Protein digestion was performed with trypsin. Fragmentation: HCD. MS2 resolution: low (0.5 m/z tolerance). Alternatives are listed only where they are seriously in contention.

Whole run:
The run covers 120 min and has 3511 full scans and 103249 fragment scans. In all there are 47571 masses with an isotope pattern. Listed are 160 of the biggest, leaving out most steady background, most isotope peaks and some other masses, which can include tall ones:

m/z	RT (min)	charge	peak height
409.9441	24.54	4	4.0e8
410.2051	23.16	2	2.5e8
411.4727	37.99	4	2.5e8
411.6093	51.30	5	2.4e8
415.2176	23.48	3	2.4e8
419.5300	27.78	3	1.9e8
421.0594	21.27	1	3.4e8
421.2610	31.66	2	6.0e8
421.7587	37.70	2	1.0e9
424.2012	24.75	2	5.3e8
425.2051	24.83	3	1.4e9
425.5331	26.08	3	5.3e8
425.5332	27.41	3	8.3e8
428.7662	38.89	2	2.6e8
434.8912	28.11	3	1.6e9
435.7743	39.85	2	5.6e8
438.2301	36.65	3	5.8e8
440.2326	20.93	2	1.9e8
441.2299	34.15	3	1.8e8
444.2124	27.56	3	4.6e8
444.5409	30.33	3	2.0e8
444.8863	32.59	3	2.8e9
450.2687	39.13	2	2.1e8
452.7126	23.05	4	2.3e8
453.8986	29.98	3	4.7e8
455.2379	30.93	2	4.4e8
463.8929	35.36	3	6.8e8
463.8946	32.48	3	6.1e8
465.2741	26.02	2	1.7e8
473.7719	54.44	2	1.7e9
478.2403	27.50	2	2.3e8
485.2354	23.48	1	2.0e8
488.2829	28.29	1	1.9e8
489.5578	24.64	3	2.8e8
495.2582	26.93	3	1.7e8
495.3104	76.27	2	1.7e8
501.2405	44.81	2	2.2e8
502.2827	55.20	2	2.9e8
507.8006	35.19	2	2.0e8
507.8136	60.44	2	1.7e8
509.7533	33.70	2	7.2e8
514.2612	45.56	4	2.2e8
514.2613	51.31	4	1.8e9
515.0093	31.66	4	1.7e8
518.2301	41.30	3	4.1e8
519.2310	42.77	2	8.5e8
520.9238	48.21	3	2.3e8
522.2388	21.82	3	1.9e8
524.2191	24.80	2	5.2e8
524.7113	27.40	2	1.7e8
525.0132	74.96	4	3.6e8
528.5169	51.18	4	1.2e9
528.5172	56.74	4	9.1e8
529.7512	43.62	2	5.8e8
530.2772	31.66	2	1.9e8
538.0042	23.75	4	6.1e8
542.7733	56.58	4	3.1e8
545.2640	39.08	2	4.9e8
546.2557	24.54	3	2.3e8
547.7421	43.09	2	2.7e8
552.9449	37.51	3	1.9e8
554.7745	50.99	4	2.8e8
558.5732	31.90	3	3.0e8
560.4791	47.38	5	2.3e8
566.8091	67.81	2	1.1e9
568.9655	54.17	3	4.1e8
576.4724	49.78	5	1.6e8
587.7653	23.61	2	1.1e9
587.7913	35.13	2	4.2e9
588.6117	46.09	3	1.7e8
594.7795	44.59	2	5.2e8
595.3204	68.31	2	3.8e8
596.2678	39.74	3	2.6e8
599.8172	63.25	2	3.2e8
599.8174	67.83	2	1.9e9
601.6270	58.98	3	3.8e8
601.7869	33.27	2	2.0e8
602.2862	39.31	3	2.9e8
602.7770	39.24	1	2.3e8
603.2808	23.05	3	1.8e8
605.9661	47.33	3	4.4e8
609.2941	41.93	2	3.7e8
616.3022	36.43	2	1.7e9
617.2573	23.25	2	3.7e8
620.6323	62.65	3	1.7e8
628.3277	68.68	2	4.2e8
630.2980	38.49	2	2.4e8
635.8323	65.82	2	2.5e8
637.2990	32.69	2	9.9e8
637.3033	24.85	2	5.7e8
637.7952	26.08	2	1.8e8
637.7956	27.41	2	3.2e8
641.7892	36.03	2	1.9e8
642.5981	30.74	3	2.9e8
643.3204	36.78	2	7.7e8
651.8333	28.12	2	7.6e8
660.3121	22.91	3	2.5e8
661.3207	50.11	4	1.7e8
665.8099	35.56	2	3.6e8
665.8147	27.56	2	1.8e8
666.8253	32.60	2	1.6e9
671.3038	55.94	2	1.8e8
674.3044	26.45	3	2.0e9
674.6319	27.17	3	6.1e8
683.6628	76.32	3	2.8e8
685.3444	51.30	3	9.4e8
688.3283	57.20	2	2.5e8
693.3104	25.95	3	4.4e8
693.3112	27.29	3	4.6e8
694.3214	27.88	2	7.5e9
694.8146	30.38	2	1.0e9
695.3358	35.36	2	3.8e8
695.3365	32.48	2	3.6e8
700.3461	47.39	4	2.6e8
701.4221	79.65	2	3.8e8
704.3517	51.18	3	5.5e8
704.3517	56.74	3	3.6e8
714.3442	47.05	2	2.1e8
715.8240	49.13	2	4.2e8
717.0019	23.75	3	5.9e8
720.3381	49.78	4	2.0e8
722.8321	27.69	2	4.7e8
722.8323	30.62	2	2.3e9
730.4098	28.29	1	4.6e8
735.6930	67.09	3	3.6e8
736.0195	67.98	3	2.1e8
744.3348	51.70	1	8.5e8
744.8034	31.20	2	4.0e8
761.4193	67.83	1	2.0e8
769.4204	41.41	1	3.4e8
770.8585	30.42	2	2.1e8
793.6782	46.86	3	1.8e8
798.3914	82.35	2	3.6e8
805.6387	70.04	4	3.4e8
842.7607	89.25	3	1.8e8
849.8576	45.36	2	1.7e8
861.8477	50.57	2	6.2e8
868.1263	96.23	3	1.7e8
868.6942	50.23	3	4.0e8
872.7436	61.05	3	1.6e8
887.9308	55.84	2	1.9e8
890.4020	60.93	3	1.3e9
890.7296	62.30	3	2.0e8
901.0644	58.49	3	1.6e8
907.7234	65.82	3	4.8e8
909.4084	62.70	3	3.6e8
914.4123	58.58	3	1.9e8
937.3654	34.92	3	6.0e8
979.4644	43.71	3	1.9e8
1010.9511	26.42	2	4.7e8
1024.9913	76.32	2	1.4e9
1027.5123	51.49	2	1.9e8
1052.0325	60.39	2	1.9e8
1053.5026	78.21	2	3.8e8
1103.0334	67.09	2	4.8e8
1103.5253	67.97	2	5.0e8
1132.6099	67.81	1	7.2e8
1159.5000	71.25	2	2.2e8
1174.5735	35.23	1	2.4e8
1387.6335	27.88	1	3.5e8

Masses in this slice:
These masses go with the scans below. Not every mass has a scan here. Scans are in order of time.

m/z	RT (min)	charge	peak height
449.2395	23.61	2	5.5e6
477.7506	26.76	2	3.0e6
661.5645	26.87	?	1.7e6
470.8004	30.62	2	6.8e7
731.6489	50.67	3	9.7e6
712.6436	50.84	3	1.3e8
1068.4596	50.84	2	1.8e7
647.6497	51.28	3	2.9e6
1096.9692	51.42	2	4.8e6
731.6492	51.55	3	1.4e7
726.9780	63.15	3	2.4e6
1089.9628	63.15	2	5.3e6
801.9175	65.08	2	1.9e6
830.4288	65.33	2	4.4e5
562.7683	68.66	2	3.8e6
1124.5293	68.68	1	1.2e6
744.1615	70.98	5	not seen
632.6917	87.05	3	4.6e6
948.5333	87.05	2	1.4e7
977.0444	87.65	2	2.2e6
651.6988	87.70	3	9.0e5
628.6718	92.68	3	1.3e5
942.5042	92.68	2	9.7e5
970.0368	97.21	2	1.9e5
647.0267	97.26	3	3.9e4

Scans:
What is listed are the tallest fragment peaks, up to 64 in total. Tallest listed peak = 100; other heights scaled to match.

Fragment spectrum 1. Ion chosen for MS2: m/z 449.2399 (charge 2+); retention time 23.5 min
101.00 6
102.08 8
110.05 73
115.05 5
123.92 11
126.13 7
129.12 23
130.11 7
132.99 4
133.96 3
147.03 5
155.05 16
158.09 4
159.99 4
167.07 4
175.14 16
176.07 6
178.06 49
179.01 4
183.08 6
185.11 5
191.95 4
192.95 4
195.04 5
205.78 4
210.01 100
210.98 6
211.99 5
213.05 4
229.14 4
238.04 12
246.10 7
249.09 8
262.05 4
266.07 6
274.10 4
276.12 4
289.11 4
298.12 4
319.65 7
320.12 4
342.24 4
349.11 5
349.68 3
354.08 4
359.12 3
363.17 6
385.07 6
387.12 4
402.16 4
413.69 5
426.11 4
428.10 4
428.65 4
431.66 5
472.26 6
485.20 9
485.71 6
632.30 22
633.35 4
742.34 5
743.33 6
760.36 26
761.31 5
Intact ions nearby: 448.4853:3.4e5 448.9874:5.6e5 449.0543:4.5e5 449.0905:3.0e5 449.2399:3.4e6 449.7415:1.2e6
Ranking:
#1 HQC[+57.0215]LLAR | near certain, 99%
Peaks accounted for: 158.09: y1-NH3 | 175.14: y1 | 238.04: a2 | 246.10: y2 | 249.09: b2-NH3 | 266.07: b2 | 359.12: y3 | 426.11: b3 | 472.26: y4 | 632.30: y5 | 633.35: y5 iso1 | 743.33: y6-NH3 | 760.36: y6 | 761.31: y6 iso1

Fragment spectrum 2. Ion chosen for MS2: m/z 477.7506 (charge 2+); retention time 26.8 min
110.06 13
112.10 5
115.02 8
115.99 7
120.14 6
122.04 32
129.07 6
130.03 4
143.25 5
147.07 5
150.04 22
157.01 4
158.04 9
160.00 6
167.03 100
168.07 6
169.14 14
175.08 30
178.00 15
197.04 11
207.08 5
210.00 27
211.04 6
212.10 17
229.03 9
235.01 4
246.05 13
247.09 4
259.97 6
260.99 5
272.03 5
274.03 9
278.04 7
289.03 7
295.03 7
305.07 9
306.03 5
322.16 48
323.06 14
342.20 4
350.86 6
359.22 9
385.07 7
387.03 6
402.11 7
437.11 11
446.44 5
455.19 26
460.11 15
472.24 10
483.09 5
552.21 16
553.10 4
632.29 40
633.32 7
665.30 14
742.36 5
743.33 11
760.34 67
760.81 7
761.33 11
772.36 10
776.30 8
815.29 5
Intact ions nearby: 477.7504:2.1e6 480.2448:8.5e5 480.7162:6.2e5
Ranking:
#1 [+57.0215]-HQC[+57.0215]LLAR | toss-up, 45%
#2 H[+57.0215]QC[+57.0215]LLAR | toss-up, 40%
The fragments leave the site open.
Peaks accounted for (top candidate): 110.06: immonium H | 157.01: y1-H2O | 158.04: y1-NH3 | 167.03: a1 | 175.08: y1 | 229.03: y2-NH3 | 246.05: y2 | 295.03: a2 | 305.07: b2-H2O | 323.06: b2 | 342.20: y3-NH3 | 359.22: y3 | 455.19: a3 or y4-NH3 | 472.24: y4 | 483.09: b3 | 632.29: y5 | 633.32: y5 iso1 | 742.36: y6-H2O | 743.33: y6-NH3 | 760.34: y6

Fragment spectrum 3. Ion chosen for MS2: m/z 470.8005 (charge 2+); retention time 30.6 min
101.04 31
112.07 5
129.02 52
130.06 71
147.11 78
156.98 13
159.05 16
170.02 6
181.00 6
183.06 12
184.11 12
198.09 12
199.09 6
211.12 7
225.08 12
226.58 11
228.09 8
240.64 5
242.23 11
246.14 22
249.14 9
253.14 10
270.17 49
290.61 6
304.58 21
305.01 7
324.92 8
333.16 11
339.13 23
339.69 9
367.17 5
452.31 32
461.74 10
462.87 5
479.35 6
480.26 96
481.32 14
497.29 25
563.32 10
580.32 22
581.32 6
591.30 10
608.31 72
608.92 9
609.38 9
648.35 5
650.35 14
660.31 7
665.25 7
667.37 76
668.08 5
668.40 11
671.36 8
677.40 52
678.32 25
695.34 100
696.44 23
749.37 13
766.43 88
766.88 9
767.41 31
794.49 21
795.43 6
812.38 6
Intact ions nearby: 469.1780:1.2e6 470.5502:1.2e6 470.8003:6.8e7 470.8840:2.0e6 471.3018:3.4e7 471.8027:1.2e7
Ranking:
#1 RLPLQSVK | near certain, 99%
Peaks accounted for: 129.02: a1 or y1-H2O | 130.06: y1-NH3 | 147.11: y1 | 228.09: y2-H2O | 240.64: b4++ | 242.23: a2 | 246.14: y2 | 253.14: b2-NH3 | 270.17: b2 | 333.16: y3 | 339.13: a3 | 367.17: b3 | 461.74: parent-H2O++ | 480.26: b4 | 481.32: b4 iso1 | 580.32: a5 | 591.30: b5-NH3 | 608.31: b5 | 671.36: y6 | 677.40: b6-H2O | 695.34: b6 | 696.44: b6 iso1 | 794.49: b7 | 795.43: b7 iso1

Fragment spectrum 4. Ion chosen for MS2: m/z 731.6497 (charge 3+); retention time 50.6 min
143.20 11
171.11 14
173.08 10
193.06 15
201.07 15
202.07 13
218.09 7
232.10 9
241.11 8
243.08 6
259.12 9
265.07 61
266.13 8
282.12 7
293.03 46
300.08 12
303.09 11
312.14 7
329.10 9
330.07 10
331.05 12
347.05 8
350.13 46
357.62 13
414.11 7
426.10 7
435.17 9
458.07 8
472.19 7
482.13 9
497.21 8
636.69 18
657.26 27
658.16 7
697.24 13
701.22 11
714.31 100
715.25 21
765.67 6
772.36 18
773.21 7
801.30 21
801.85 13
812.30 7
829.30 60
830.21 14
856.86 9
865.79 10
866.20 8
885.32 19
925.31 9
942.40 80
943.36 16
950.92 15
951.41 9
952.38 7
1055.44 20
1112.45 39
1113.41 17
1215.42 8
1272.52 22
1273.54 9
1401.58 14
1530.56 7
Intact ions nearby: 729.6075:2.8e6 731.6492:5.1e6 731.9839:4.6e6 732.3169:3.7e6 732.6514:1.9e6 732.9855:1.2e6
Ranking:
#1 YEGLEAEEC[+57.0215]GILDGC[+57.0215]AH[+57.0215]GR | likely, 75%
#2 something unlisted | long shot, 25%
Peaks accounted for: 232.10: y2 | 265.07: a2 | 293.03: b2 | 329.10: y5++ | 350.13: b3 | 357.62: y6++ | 426.10: y3 | 435.17: a4 | 472.19: y8++ | 497.21: y4 | 636.69: y11++ | 657.26: y5 | 658.16: y5 iso1 | 697.24: y6-NH3 | 701.22: y12++ | 714.31: y6 | 715.25: y6 iso1 | 765.67: y13++ | 801.30: y14++ | 812.30: y7-NH3 | 829.30: y7 | 830.21: y7 iso1 | 856.86: y15-H2O++ | 865.79: y15++ | 925.31: y8-NH3 | 942.40: y8 | 943.36: y8 iso1 | 950.92: y17++ | 1055.44: y9 | 1112.45: y10 | 1113.41: y10 iso1 | 1272.52: y11 | 1273.54: y11 iso1 | 1401.58: y12 | 1530.56: y13

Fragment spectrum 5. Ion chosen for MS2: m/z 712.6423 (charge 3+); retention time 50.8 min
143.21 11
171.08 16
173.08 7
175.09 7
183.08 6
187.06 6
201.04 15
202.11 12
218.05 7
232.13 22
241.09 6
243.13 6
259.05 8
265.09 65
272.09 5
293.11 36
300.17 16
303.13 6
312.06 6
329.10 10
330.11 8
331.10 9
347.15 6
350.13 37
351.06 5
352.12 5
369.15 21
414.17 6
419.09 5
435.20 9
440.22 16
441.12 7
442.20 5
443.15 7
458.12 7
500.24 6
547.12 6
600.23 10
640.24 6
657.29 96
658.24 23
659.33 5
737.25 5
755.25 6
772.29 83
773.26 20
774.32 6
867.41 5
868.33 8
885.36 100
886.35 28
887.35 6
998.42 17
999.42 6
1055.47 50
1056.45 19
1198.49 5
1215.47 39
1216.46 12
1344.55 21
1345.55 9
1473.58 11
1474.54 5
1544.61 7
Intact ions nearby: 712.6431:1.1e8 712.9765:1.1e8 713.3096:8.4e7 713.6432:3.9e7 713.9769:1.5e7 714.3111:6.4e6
Ranking:
#1 YEGLEAEEC[+57.0215]GILDGC[+57.0215]AHGR | near certain, 99%
Peaks accounted for: 175.09: y1 | 232.13: y2 | 265.09: a2 | 293.11: b2 | 329.10: y6++ | 350.13: b3 | 351.06: b3 iso1 | 369.15: y3 | 435.20: a4 | 440.22: y4 | 500.24: y9++ | 600.23: y5 | 640.24: y6-NH3 | 657.29: y6 | 658.24: y6 iso1 | 737.25: y13++ | 755.25: y7-NH3 | 772.29: y7 | 773.26: y7 iso1 | 867.41: y8-H2O | 868.33: y8-NH3 | 885.36: y8 | 886.35: y8 iso1 | 998.42: y9 | 999.42: y9 iso1 | 1055.47: y10 | 1056.45: y10 iso1 | 1198.49: y11-NH3 | 1215.47: y11 | 1216.46: y11 iso1 | 1344.55: y12 | 1345.55: y12 iso1 | 1473.58: y13 | 1474.54: y13 iso1 | 1544.61: y14

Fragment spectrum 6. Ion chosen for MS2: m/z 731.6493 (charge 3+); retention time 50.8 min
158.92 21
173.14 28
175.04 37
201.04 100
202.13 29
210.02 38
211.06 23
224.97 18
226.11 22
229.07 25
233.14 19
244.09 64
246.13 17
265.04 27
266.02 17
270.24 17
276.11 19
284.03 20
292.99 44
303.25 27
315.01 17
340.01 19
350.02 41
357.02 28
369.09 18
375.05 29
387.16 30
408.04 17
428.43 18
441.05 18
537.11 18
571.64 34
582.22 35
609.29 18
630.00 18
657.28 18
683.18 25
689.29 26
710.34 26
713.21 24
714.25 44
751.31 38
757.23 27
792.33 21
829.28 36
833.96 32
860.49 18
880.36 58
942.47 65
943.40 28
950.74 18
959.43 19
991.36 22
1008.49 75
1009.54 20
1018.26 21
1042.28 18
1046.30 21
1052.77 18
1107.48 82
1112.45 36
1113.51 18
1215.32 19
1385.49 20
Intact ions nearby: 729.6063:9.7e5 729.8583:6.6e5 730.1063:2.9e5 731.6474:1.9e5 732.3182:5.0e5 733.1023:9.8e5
Against scan 5, this peptide measures about 57.02 Da heavier. The peaks in common include scan 5's b2, b3 and y1. Shifted by that mass: that scan's y5 to 657.28, y6 to 714.25, y7 to 829.28, y8 to 942.47, y10 to 1112.45.
Ranking:
#1 YEGLEAEEC[+57.0215]GILDGC[+57.0215]AH[+57.0215]GR | toss-up, 60%
#2 YEGLEAEEC[+57.0215]GILD[+57.0215]GC[+57.0215]AHGR | long shot, 10%
#3 something unlisted | long shot, 30%
The fragments leave the site open.
Peaks accounted for (top candidate): 175.04: y1 | 265.04: a2 | 292.99: b2 | 350.02: b3 | 657.28: y5 | 714.25: y6 | 792.33: b7 or y14-H2O++ | 829.28: y7 | 942.47: y8 | 943.40: y8 iso1 | 950.74: y17++ | 1112.45: y10 | 1113.51: y10 iso1

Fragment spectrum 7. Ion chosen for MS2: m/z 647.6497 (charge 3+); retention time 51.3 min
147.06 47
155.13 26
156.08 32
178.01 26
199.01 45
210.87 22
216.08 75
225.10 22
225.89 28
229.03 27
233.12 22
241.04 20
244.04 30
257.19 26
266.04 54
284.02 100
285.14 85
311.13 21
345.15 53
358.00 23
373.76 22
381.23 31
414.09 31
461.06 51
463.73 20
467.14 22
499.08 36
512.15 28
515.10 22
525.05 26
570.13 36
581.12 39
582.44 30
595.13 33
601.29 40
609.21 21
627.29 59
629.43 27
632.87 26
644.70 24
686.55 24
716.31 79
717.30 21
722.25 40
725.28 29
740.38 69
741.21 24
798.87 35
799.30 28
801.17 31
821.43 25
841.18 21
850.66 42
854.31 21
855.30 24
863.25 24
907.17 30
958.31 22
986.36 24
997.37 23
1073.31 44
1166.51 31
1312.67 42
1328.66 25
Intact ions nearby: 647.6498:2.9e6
Ranking:
#1 SQEFHSLEDKLDLDHK | near certain, 99%
Peaks accounted for: 147.06: y1 | 199.01: b2-NH3 | 216.08: b2 | 284.02: y2 | 345.15: b3 | 512.15: y4 | 515.10: b13+++ | 601.29: b10++ | 609.21: y5-H2O | 627.29: y5 | 716.31: b6 | 717.30: b6 iso1 | 725.28: y12++ | 740.38: y6 | 741.21: y6 iso1 | 798.87: y13++ | 863.25: y14++ | 958.31: b8 | 1073.31: b9 | 1312.67: y11

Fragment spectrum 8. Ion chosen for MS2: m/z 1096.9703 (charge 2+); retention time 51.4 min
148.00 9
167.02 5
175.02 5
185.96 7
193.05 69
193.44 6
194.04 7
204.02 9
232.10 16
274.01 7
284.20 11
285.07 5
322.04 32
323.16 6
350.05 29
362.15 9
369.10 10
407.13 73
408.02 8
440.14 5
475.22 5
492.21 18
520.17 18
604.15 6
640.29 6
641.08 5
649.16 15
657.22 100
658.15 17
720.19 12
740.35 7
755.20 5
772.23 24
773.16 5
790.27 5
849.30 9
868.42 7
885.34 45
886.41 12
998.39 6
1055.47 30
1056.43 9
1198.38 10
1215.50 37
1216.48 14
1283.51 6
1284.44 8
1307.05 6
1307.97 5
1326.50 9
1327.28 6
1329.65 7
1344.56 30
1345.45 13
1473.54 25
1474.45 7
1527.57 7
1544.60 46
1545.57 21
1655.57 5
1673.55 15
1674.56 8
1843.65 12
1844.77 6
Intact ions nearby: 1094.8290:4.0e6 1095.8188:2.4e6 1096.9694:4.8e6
Relative to scan 5, this peptide measures about 57.02 Da heavier. The peaks in common include that scan's y7, y8, y9, y10, y11, y12, y13 and y14. Shifted by that mass: that scan's b2 to 350.05, b3 to 407.13.
Ranking:
#1 [+57.0215]-YEGLEAEEC[+57.0215]GILDGC[+57.0215]AHGR | likely, 70%
#2 something unlisted | long shot, 30%
Peaks accounted for: 175.02: y1 | 193.05: a1 | 232.10: y2 | 322.04: a2 | 350.05: b2 | 369.10: y3 | 407.13: b3 | 408.02: b3 iso1 | 440.14: y4 | 492.21: a4 | 520.17: b4 | 640.29: y6-NH3 | 649.16: b5 | 657.22: y6 | 658.15: y6 iso1 | 720.19: b6 | 755.20: y7-NH3 | 772.23: y7 | 773.16: y7 iso1 | 849.30: b7 | 868.42: y8-NH3 | 885.34: y8 | 886.41: y8 iso1 | 998.39: y9 | 1055.47: y10 | 1056.43: y10 iso1 | 1198.38: y11-NH3 | 1215.50: y11 | 1216.48: y11 iso1 | 1326.50: y12-H2O | 1344.56: y12 | 1345.45: y12 iso1 | 1473.54: y13 | 1474.45: y13 iso1 | 1527.57: y14-NH3 | 1544.60: y14 | 1545.57: y14 iso1 | 1655.57: y15-H2O | 1673.55: y15 | 1674.56: y15 iso1 | 1843.65: y17 | 1844.77: y17 iso1

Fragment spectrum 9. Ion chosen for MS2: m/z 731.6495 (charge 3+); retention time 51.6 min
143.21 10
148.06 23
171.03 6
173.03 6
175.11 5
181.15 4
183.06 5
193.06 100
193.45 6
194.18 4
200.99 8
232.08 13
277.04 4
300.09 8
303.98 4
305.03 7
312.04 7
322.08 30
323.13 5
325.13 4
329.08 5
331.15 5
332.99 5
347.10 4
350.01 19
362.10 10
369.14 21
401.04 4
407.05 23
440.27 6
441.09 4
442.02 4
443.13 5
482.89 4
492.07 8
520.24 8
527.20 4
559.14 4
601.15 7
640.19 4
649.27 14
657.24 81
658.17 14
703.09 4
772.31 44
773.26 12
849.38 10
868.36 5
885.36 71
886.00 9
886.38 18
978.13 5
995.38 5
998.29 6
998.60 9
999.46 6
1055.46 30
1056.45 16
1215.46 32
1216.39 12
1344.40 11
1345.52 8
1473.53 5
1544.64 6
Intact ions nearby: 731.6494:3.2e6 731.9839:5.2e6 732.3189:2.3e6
Relative to scan 5, this peptide measures about 57.02 Da heavier. Recurring here: that scan's y7, y8, y9, y10, y11, y12, y13 and y14. Shifted by that mass: that scan's b2 to 350.01, b3 to 407.05.
Ranking:
#1 [+57.0215]-YEGLEAEEC[+57.0215]GILDGC[+57.0215]AHGR | likely, 65%
#2 YE[+57.0215]GLEAEEC[+57.0215]GILDGC[+57.0215]AHGR | long shot, 5%
#3 something unlisted | long shot, 30%
The fragments leave the site open.
Peaks accounted for (top candidate): 175.11: y1 | 193.06: a1 | 232.08: y2 | 322.08: a2 | 329.08: y6++ | 350.01: b2 | 369.14: y3 | 407.05: b3 | 440.27: y4 | 492.07: y13+++ | 520.24: b4 | 640.19: y6-NH3 | 649.27: b5 | 657.24: y6 | 658.17: y6 iso1 | 772.31: y7 | 773.26: y7 iso1 | 849.38: b7 | 885.36: y8 | 998.60: y9 | 999.46: y9 iso1 | 1055.46: y10 | 1056.45: y10 iso1 | 1215.46: y11 | 1216.39: y11 iso1 | 1344.40: y12 | 1345.52: y12 iso1 | 1473.53: y13 | 1544.64: y14

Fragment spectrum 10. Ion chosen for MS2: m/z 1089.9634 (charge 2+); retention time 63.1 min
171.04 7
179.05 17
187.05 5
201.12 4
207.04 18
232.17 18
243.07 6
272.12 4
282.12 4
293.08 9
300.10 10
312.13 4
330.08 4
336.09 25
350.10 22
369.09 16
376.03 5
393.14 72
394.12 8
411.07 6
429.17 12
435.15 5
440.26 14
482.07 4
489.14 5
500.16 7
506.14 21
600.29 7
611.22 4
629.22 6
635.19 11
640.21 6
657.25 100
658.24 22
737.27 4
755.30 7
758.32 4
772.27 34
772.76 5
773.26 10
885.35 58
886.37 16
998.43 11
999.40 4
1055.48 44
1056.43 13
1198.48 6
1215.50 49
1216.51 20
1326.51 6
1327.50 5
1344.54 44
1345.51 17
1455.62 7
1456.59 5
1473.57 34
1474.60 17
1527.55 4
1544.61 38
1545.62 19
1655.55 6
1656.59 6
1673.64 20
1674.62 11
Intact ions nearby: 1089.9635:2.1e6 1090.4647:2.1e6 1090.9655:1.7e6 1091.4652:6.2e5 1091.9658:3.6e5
Against scan 5, this peptide measures about 43.01 Da heavier. The peaks in common include that scan's y8, y9, y10, y11, y12, y13, y13++ and y14. Moved by the same mass: scan 5's b2 to 336.09, b3 to 393.14.
Ranking:
#1 [+43.0058]-YEGLEAEEC[+57.0215]GILDGC[+57.0215]AHGR | very likely, 90%
Peaks accounted for: 179.05: a1 | 207.04: b1 | 232.17: y2 | 336.09: b2 | 369.09: y3 | 376.03: b3-NH3 | 393.14: b3 | 394.12: b3 iso1 | 440.26: y4 | 489.14: b4-NH3 | 506.14: b4 | 600.29: y5 | 635.19: b5 | 640.21: y6-NH3 | 657.25: y6 | 658.24: y6 iso1 | 737.27: y13++ | 755.30: y7-NH3 | 772.27: y7 | 772.76: y14++ | 885.35: y8 | 886.37: y8 iso1 | 998.43: y9 | 999.40: y9 iso1 | 1055.48: y10 | 1056.43: y10 iso1 | 1198.48: y11-NH3 | 1215.50: y11 | 1216.51: y11 iso1 | 1326.51: y12-H2O | 1344.54: y12 | 1345.51: y12 iso1 | 1455.62: y13-H2O | 1473.57: y13 | 1474.60: y13 iso1 | 1527.55: y14-NH3 | 1544.61: y14 | 1545.62: y14 iso1 | 1655.55: y15-H2O | 1673.64: y15 | 1674.62: y15 iso1

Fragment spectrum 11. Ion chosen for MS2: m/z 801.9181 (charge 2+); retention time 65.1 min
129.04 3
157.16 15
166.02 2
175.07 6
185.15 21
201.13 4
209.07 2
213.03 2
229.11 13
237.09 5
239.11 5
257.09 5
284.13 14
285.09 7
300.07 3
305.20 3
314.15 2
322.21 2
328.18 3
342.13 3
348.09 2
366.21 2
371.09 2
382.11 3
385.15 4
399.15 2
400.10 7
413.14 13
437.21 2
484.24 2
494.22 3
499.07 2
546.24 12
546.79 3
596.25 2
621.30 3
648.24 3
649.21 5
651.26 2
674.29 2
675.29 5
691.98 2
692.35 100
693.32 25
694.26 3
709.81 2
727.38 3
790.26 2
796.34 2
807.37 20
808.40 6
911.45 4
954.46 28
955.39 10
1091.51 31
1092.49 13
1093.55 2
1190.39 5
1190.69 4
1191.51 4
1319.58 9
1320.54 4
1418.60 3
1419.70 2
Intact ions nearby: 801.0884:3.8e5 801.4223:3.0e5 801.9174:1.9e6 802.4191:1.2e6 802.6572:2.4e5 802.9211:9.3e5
Ranking:
#1 AIVEVHFDPTTAFR | near certain, 99%
Peaks accounted for: 157.16: a2 | 175.07: y1 | 185.15: b2 | 284.13: b3 | 305.20: y2-NH3 | 322.21: y2 | 385.15: a4 | 413.14: b4 | 484.24: a5 | 546.24: y9++ | 621.30: a6 | 649.21: b6 | 674.29: y6-H2O | 675.29: y6-NH3 | 692.35: y6 | 693.32: y6 iso1 | 709.81: y12++ | 790.26: y7-NH3 | 796.34: b7 | 807.37: y7 | 808.40: y7 iso1 | 911.45: b8 | 954.46: y8 | 955.39: y8 iso1 | 1091.51: y9 | 1092.49: y9 iso1 | 1190.69: y10 | 1319.58: y11 | 1320.54: y11 iso1 | 1418.60: y12 | 1419.70: y12 iso1

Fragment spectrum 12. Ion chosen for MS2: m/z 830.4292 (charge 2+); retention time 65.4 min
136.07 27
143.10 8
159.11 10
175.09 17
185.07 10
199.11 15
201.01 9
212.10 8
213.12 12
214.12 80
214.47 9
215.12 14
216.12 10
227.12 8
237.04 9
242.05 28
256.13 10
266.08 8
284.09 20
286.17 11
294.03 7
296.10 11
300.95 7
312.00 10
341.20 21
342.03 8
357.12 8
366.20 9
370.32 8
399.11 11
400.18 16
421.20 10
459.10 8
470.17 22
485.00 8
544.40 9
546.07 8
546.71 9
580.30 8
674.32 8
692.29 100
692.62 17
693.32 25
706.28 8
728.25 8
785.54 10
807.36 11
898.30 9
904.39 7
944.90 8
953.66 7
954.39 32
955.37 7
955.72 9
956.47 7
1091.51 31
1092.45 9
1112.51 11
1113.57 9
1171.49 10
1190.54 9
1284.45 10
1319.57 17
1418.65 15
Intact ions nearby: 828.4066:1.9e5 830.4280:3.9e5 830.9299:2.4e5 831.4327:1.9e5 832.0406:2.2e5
Compared with scan 11, this peptide measures about 57.02 Da heavier. Recurring here: that scan's y6, y7, y8, y9, y9++, y10, y11 and y12. Moved by the same mass: scan 11's b2 to 242.05, b3 to 341.20, b4 to 470.17, b6 to 706.28.
Ranking:
#1 [+57.0215]-AIVEVHFDPTTAFR | likely, 70%
#2 something unlisted | long shot, 30%
Peaks accounted for: 175.09: y1 | 214.12: a2 | 242.05: b2 | 341.20: b3 | 470.17: b4 | 546.71: y9++ | 674.32: y6-H2O | 692.29: y6 | 706.28: b6 | 807.36: y7 | 954.39: y8 | 955.37: y8 iso1 | 1091.51: y9 | 1092.45: y9 iso1 | 1190.54: y10 | 1319.57: y11 | 1418.65: y12

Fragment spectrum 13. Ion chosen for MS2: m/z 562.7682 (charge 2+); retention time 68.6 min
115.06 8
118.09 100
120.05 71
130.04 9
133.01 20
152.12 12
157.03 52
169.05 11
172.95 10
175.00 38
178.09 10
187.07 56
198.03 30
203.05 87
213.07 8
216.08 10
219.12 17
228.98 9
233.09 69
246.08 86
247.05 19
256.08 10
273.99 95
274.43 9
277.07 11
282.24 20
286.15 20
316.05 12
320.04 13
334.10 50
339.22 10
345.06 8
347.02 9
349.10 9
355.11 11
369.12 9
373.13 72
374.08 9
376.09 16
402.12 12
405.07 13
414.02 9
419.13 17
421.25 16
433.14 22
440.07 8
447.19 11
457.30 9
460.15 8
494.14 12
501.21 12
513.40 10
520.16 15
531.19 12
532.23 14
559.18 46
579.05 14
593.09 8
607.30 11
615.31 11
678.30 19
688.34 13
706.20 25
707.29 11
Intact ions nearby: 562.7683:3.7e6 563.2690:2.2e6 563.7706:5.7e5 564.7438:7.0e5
Ranking:
#1 C[+57.0215]LVGEFVSDV | near certain, 99%
Peaks accounted for: 118.09: y1 | 120.05: immonium F | 133.01: a1 | 233.09: y2 | 246.08: a2 | 256.08: b2-H2O | 273.99: b2 | 320.04: y3 | 345.06: a3 | 355.11: b3-H2O | 373.13: b3 | 374.08: b3 iso1 | 402.12: a4 | 419.13: y4 | 559.18: b5 | 706.20: b6 | 707.29: b6 iso1

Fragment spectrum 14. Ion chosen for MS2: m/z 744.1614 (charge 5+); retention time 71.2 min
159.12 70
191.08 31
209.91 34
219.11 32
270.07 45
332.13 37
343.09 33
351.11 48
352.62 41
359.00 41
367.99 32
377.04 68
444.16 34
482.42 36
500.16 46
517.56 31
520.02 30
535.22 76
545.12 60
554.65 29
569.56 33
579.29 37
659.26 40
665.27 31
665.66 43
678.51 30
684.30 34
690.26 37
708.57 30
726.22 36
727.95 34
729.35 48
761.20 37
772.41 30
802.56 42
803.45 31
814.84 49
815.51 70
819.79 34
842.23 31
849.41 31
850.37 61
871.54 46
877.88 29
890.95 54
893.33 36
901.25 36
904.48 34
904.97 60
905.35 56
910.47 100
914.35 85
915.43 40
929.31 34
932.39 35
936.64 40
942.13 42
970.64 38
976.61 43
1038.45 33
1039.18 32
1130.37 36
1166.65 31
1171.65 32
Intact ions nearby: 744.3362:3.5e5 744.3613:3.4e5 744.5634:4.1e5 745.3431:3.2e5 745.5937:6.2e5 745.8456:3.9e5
Ranking:
#1 ELQEIASEPDSTHVYNVAEFDLMH[+57.0215]TVVESLTR | long shot, 20%
#2 ELQEIASEPDSTHVYNVAEFDLM[+57.0215]HTVVESLTR | long shot, 15%
#3 something unlisted | likely, 65%
The fragments leave the site open.
Peaks accounted for (top candidate): 500.16: b4 | 684.30: b6 | 727.95: y18+++ | 850.37: b15++ | 904.48: y8

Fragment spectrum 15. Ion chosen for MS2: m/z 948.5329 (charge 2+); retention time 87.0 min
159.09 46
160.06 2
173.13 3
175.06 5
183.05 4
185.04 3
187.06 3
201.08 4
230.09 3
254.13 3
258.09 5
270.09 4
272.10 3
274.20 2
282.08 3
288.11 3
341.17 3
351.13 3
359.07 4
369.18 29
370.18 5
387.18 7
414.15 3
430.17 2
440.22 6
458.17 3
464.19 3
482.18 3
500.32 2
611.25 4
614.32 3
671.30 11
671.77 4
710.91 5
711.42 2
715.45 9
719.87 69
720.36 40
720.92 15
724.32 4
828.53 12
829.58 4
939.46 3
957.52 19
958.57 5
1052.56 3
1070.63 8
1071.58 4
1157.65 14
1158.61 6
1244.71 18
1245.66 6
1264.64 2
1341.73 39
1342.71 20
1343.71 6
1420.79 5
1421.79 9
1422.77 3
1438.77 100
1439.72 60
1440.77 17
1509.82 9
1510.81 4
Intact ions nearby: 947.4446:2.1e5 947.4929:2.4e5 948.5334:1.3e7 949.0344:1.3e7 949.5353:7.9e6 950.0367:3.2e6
Ranking:
#1 VTWAPPSSIELTNLLVR | very likely, 95%
Peaks accounted for: 159.09: immonium W | 173.13: a2 | 175.06: y1 | 183.05: b2-H2O | 201.08: b2 | 274.20: y2 | 369.18: b3-H2O or y3-H2O | 430.17: a4 | 440.22: b4-H2O | 458.17: b4 | 500.32: y4 | 614.32: y5 | 671.30: y12++ | 710.91: y13-H2O++ | 715.45: y6 | 719.87: y13++ | 828.53: y7 | 829.58: y7 iso1 | 957.52: y8 | 958.57: y8 iso1 | 1052.56: y9-H2O | 1070.63: y9 | 1071.58: y9 iso1 | 1157.65: y10 | 1158.61: y10 iso1 | 1244.71: y11 | 1245.66: y11 iso1 | 1264.64: b12-H2O | 1341.73: y12 | 1342.71: y12 iso1 | 1420.79: y13-H2O | 1421.79: y13-NH3 | 1422.77: y13-NH3 iso1 | 1438.77: y13 | 1439.72: y13 iso1 | 1509.82: y14 | 1510.81: y14 iso1

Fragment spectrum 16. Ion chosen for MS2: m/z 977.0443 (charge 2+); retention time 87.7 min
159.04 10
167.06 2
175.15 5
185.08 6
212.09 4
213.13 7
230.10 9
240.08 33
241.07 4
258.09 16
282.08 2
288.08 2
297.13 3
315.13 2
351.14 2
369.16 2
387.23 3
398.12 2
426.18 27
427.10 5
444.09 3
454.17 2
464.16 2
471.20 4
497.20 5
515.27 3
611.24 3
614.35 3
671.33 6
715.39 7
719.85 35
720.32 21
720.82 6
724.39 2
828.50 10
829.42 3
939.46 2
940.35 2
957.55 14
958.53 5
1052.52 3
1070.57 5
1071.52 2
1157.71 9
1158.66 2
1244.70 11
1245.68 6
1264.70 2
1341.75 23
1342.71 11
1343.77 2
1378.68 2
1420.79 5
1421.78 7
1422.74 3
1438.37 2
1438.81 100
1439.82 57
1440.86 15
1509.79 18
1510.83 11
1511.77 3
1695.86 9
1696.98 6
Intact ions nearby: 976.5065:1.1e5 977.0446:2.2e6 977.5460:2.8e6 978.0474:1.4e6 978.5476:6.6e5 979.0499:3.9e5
Compared with scan 15, this peptide measures about 57.02 Da heavier. The peaks in common include scan 15's y9, y10, y11, y12, y12++, y13, y13++ and y14. Moved by the same mass: scan 15's b2 to 258.09, b4 to 515.27.
Ranking:
#1 [+57.0215]-VTWAPPSSIELTNLLVR | toss-up, 55%
#2 something unlisted | toss-up, 45%
Peaks accounted for: 159.04: immonium W | 175.15: y1 | 230.10: a2 | 240.08: b2-H2O | 258.09: b2 | 369.16: y3-H2O | 387.23: y3 | 426.18: b3-H2O | 427.10: b3-H2O iso1 | 444.09: b3 | 497.20: b4-H2O | 515.27: b4 | 614.35: y5 | 671.33: y12++ | 715.39: y6 | 719.85: y13++ | 828.50: y7 | 829.42: y7 iso1 | 939.46: y8-H2O | 940.35: y8-H2O iso1 | 957.55: y8 | 958.53: y8 iso1 | 1052.52: y9-H2O | 1070.57: y9 | 1071.52: y9 iso1 | 1157.71: y10 | 1158.66: y10 iso1 | 1244.70: y11 | 1245.68: y11 iso1 | 1341.75: y12 | 1342.71: y12 iso1 | 1420.79: y13-H2O | 1421.78: y13-NH3 | 1422.74: y13-NH3 iso1 | 1438.81: y13 | 1439.82: y13 iso1 | 1509.79: y14 | 1510.83: y14 iso1 | 1695.86: y15 | 1696.98: y15 iso1

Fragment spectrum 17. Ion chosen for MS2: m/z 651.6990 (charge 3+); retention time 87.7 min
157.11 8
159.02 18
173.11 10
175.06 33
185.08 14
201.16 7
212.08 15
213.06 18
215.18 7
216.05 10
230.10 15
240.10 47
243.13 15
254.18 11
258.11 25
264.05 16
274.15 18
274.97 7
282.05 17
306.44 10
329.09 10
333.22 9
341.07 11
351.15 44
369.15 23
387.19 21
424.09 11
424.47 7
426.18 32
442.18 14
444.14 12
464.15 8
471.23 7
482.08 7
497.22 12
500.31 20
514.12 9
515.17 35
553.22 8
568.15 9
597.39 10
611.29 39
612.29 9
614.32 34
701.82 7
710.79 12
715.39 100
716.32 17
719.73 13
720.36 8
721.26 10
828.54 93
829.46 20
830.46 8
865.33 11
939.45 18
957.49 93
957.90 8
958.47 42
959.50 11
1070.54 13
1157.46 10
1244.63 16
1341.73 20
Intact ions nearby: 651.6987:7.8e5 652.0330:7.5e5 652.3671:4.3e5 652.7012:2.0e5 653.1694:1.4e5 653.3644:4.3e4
Relative to scan 15, this peptide measures about 57.02 Da heavier. The peaks in common include that scan's y5, y6, y7, y8, y9, y11, y12 and y13++. Shifted by that mass: that scan's b2 to 258.11, b4 to 515.17.
Ranking:
#1 [+57.0215]-VTWAPPSSIELTNLLVR | very likely, 85%
#2 something unlisted | long shot, 15%
Peaks accounted for: 159.02: immonium W | 175.06: y1 | 230.10: a2 | 240.10: b2-H2O | 258.11: b2 | 274.15: y2 | 369.15: y3-H2O | 387.19: y3 | 426.18: b3-H2O | 442.18: b8++ | 444.14: b3 | 471.23: y8-NH3++ | 497.22: b4-H2O | 500.31: y4 | 515.17: b4 | 597.39: y5-NH3 | 614.32: y5 | 715.39: y6 | 716.32: y6 iso1 | 719.73: y13++ | 828.54: y7 | 829.46: y7 iso1 | 865.33: b8-H2O | 957.49: y8 | 1070.54: y9 | 1244.63: y11 | 1341.73: y12

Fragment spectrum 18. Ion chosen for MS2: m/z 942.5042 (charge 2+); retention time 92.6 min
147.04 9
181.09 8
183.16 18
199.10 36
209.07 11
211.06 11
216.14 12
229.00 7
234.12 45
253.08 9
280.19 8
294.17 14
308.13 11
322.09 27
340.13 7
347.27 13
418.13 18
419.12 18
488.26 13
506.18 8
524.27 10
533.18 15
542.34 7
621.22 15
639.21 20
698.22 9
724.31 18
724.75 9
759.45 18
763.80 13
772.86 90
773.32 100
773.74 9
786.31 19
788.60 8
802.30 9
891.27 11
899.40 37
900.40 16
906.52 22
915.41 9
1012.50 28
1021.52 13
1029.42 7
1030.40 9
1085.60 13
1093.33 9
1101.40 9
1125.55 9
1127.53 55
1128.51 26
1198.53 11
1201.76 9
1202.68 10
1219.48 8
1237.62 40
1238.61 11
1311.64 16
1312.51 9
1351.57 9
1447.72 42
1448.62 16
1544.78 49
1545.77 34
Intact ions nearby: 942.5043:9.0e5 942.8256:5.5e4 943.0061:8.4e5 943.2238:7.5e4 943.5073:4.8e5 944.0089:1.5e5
Ranking:
#1 EPLPPLSEDFLLDALSK | near certain, 99%
Peaks accounted for: 147.04: y1 | 199.10: a2 | 209.07: b2-H2O | 216.14: y2-H2O | 234.12: y2 | 322.09: b3-H2O | 340.13: b3 | 347.27: y3 | 418.13: y4 | 506.18: a5 | 533.18: y5 | 724.31: y13++ | 759.45: y7 | 773.32: y14++ | 906.52: y8 | 1021.52: y9 | 1125.55: b10 | 1237.62: y11 | 1351.57: b12 | 1447.72: y13 | 1448.62: y13 iso1 | 1544.78: y14 | 1545.77: y14 iso1

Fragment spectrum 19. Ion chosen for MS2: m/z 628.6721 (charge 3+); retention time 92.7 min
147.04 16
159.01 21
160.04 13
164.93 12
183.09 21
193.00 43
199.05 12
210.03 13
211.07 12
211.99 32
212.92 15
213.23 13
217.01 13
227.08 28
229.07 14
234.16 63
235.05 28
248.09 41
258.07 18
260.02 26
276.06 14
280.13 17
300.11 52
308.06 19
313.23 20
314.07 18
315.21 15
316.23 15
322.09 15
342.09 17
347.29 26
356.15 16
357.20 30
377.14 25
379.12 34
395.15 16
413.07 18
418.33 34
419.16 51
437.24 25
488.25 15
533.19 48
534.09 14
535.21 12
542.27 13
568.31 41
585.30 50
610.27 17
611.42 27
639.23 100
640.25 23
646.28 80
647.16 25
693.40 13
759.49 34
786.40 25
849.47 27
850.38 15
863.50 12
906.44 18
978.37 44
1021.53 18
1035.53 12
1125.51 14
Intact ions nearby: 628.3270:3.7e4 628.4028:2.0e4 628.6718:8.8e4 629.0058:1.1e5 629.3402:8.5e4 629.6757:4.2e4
Same neutral mass as scan 18, at another charge and at about the same time. Recurring here: scan 18's y1, y2, y3, y4, y5, y7, y8 and y9.
Ranking:
#1 EPLPPLSEDFLLDALSK | near certain, 99%
Peaks accounted for: 147.04: y1 | 199.05: a2 | 227.08: b2 | 234.16: y2 | 322.09: b3-H2O | 347.29: y3 | 418.33: y4 | 419.16: b4-H2O | 437.24: b4 | 533.19: y5 | 534.09: y5 iso1 | 646.28: y6 | 647.16: y6 iso1 | 759.49: y7 | 863.50: b8 | 906.44: y8 | 978.37: b9 | 1021.53: y9 | 1125.51: b10

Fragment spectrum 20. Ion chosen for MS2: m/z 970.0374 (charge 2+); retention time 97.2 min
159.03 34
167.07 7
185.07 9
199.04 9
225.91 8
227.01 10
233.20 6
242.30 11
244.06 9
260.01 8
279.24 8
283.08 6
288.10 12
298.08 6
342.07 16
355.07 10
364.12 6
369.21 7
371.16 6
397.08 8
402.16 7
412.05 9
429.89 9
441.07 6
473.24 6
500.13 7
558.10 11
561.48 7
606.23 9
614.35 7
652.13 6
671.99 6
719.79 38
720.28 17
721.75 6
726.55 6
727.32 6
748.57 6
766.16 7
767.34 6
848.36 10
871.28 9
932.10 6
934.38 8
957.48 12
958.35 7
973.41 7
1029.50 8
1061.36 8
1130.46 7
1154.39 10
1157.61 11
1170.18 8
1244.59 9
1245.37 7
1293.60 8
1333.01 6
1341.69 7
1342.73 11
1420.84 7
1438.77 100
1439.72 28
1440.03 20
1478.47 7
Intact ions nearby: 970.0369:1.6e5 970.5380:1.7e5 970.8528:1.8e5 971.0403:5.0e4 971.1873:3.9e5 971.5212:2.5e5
Against scan 17, the neutral mass is about 14.01 Da lighter. Recurring here: that scan's y5, y8, y11, y12 and y13++. Shifted by that mass: scan 17's b2 to 244.06.
Ranking:
#1 [+43.0058]-VTWAPPSSIELTNLLVR | very likely, 85%
#2 something unlisted | long shot, 15%
Peaks accounted for: 159.03: immonium W | 225.91: b2-H2O | 227.01: b2-NH3 | 244.06: b2 | 369.21: y3-H2O | 402.16: a3 | 412.05: b3-H2O | 473.24: a4 | 614.35: y5 | 719.79: y13++ | 848.36: y15++ | 957.48: y8 | 958.35: y8 iso1 | 1157.61: y10 | 1244.59: y11 | 1341.69: y12 | 1420.84: y13-H2O | 1438.77: y13

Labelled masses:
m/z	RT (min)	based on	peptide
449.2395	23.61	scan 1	HQC[+57.0215]LLAR
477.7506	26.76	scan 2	[+57.0215]-HQC[+57.0215]LLAR (site uncertain)
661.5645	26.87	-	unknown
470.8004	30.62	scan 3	RLPLQSVK
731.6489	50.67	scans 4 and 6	YEGLEAEEC[+57.0215]GILDGC[+57.0215]AH[+57.0215]GR (uncertain)
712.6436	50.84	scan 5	YEGLEAEEC[+57.0215]GILDGC[+57.0215]AHGR
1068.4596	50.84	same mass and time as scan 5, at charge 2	YEGLEAEEC[+57.0215]GILDGC[+57.0215]AHGR
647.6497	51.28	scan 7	SQEFHSLEDKLDLDHK
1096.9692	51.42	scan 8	[+57.0215]-YEGLEAEEC[+57.0215]GILDGC[+57.0215]AHGR (uncertain)
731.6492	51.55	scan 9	[+57.0215]-YEGLEAEEC[+57.0215]GILDGC[+57.0215]AHGR (uncertain)
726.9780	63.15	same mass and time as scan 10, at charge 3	[+43.0058]-YEGLEAEEC[+57.0215]GILDGC[+57.0215]AHGR
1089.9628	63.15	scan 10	[+43.0058]-YEGLEAEEC[+57.0215]GILDGC[+57.0215]AHGR
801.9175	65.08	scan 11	AIVEVHFDPTTAFR
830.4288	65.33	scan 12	[+57.0215]-AIVEVHFDPTTAFR (uncertain)
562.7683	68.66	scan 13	C[+57.0215]LVGEFVSDV
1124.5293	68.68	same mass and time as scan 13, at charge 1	C[+57.0215]LVGEFVSDV
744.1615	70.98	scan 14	ELQEIASEPDSTHVYNVAEFDLMH[+57.0215]TVVESLTR (only a guess)
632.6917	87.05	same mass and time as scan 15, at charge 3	VTWAPPSSIELTNLLVR
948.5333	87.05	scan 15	VTWAPPSSIELTNLLVR
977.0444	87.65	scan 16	[+57.0215]-VTWAPPSSIELTNLLVR (uncertain)
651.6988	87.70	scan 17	[+57.0215]-VTWAPPSSIELTNLLVR
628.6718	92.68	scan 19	EPLPPLSEDFLLDALSK
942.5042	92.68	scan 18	EPLPPLSEDFLLDALSK
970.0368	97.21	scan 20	[+43.0058]-VTWAPPSSIELTNLLVR
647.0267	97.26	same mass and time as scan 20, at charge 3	[+43.0058]-VTWAPPSSIELTNLLVR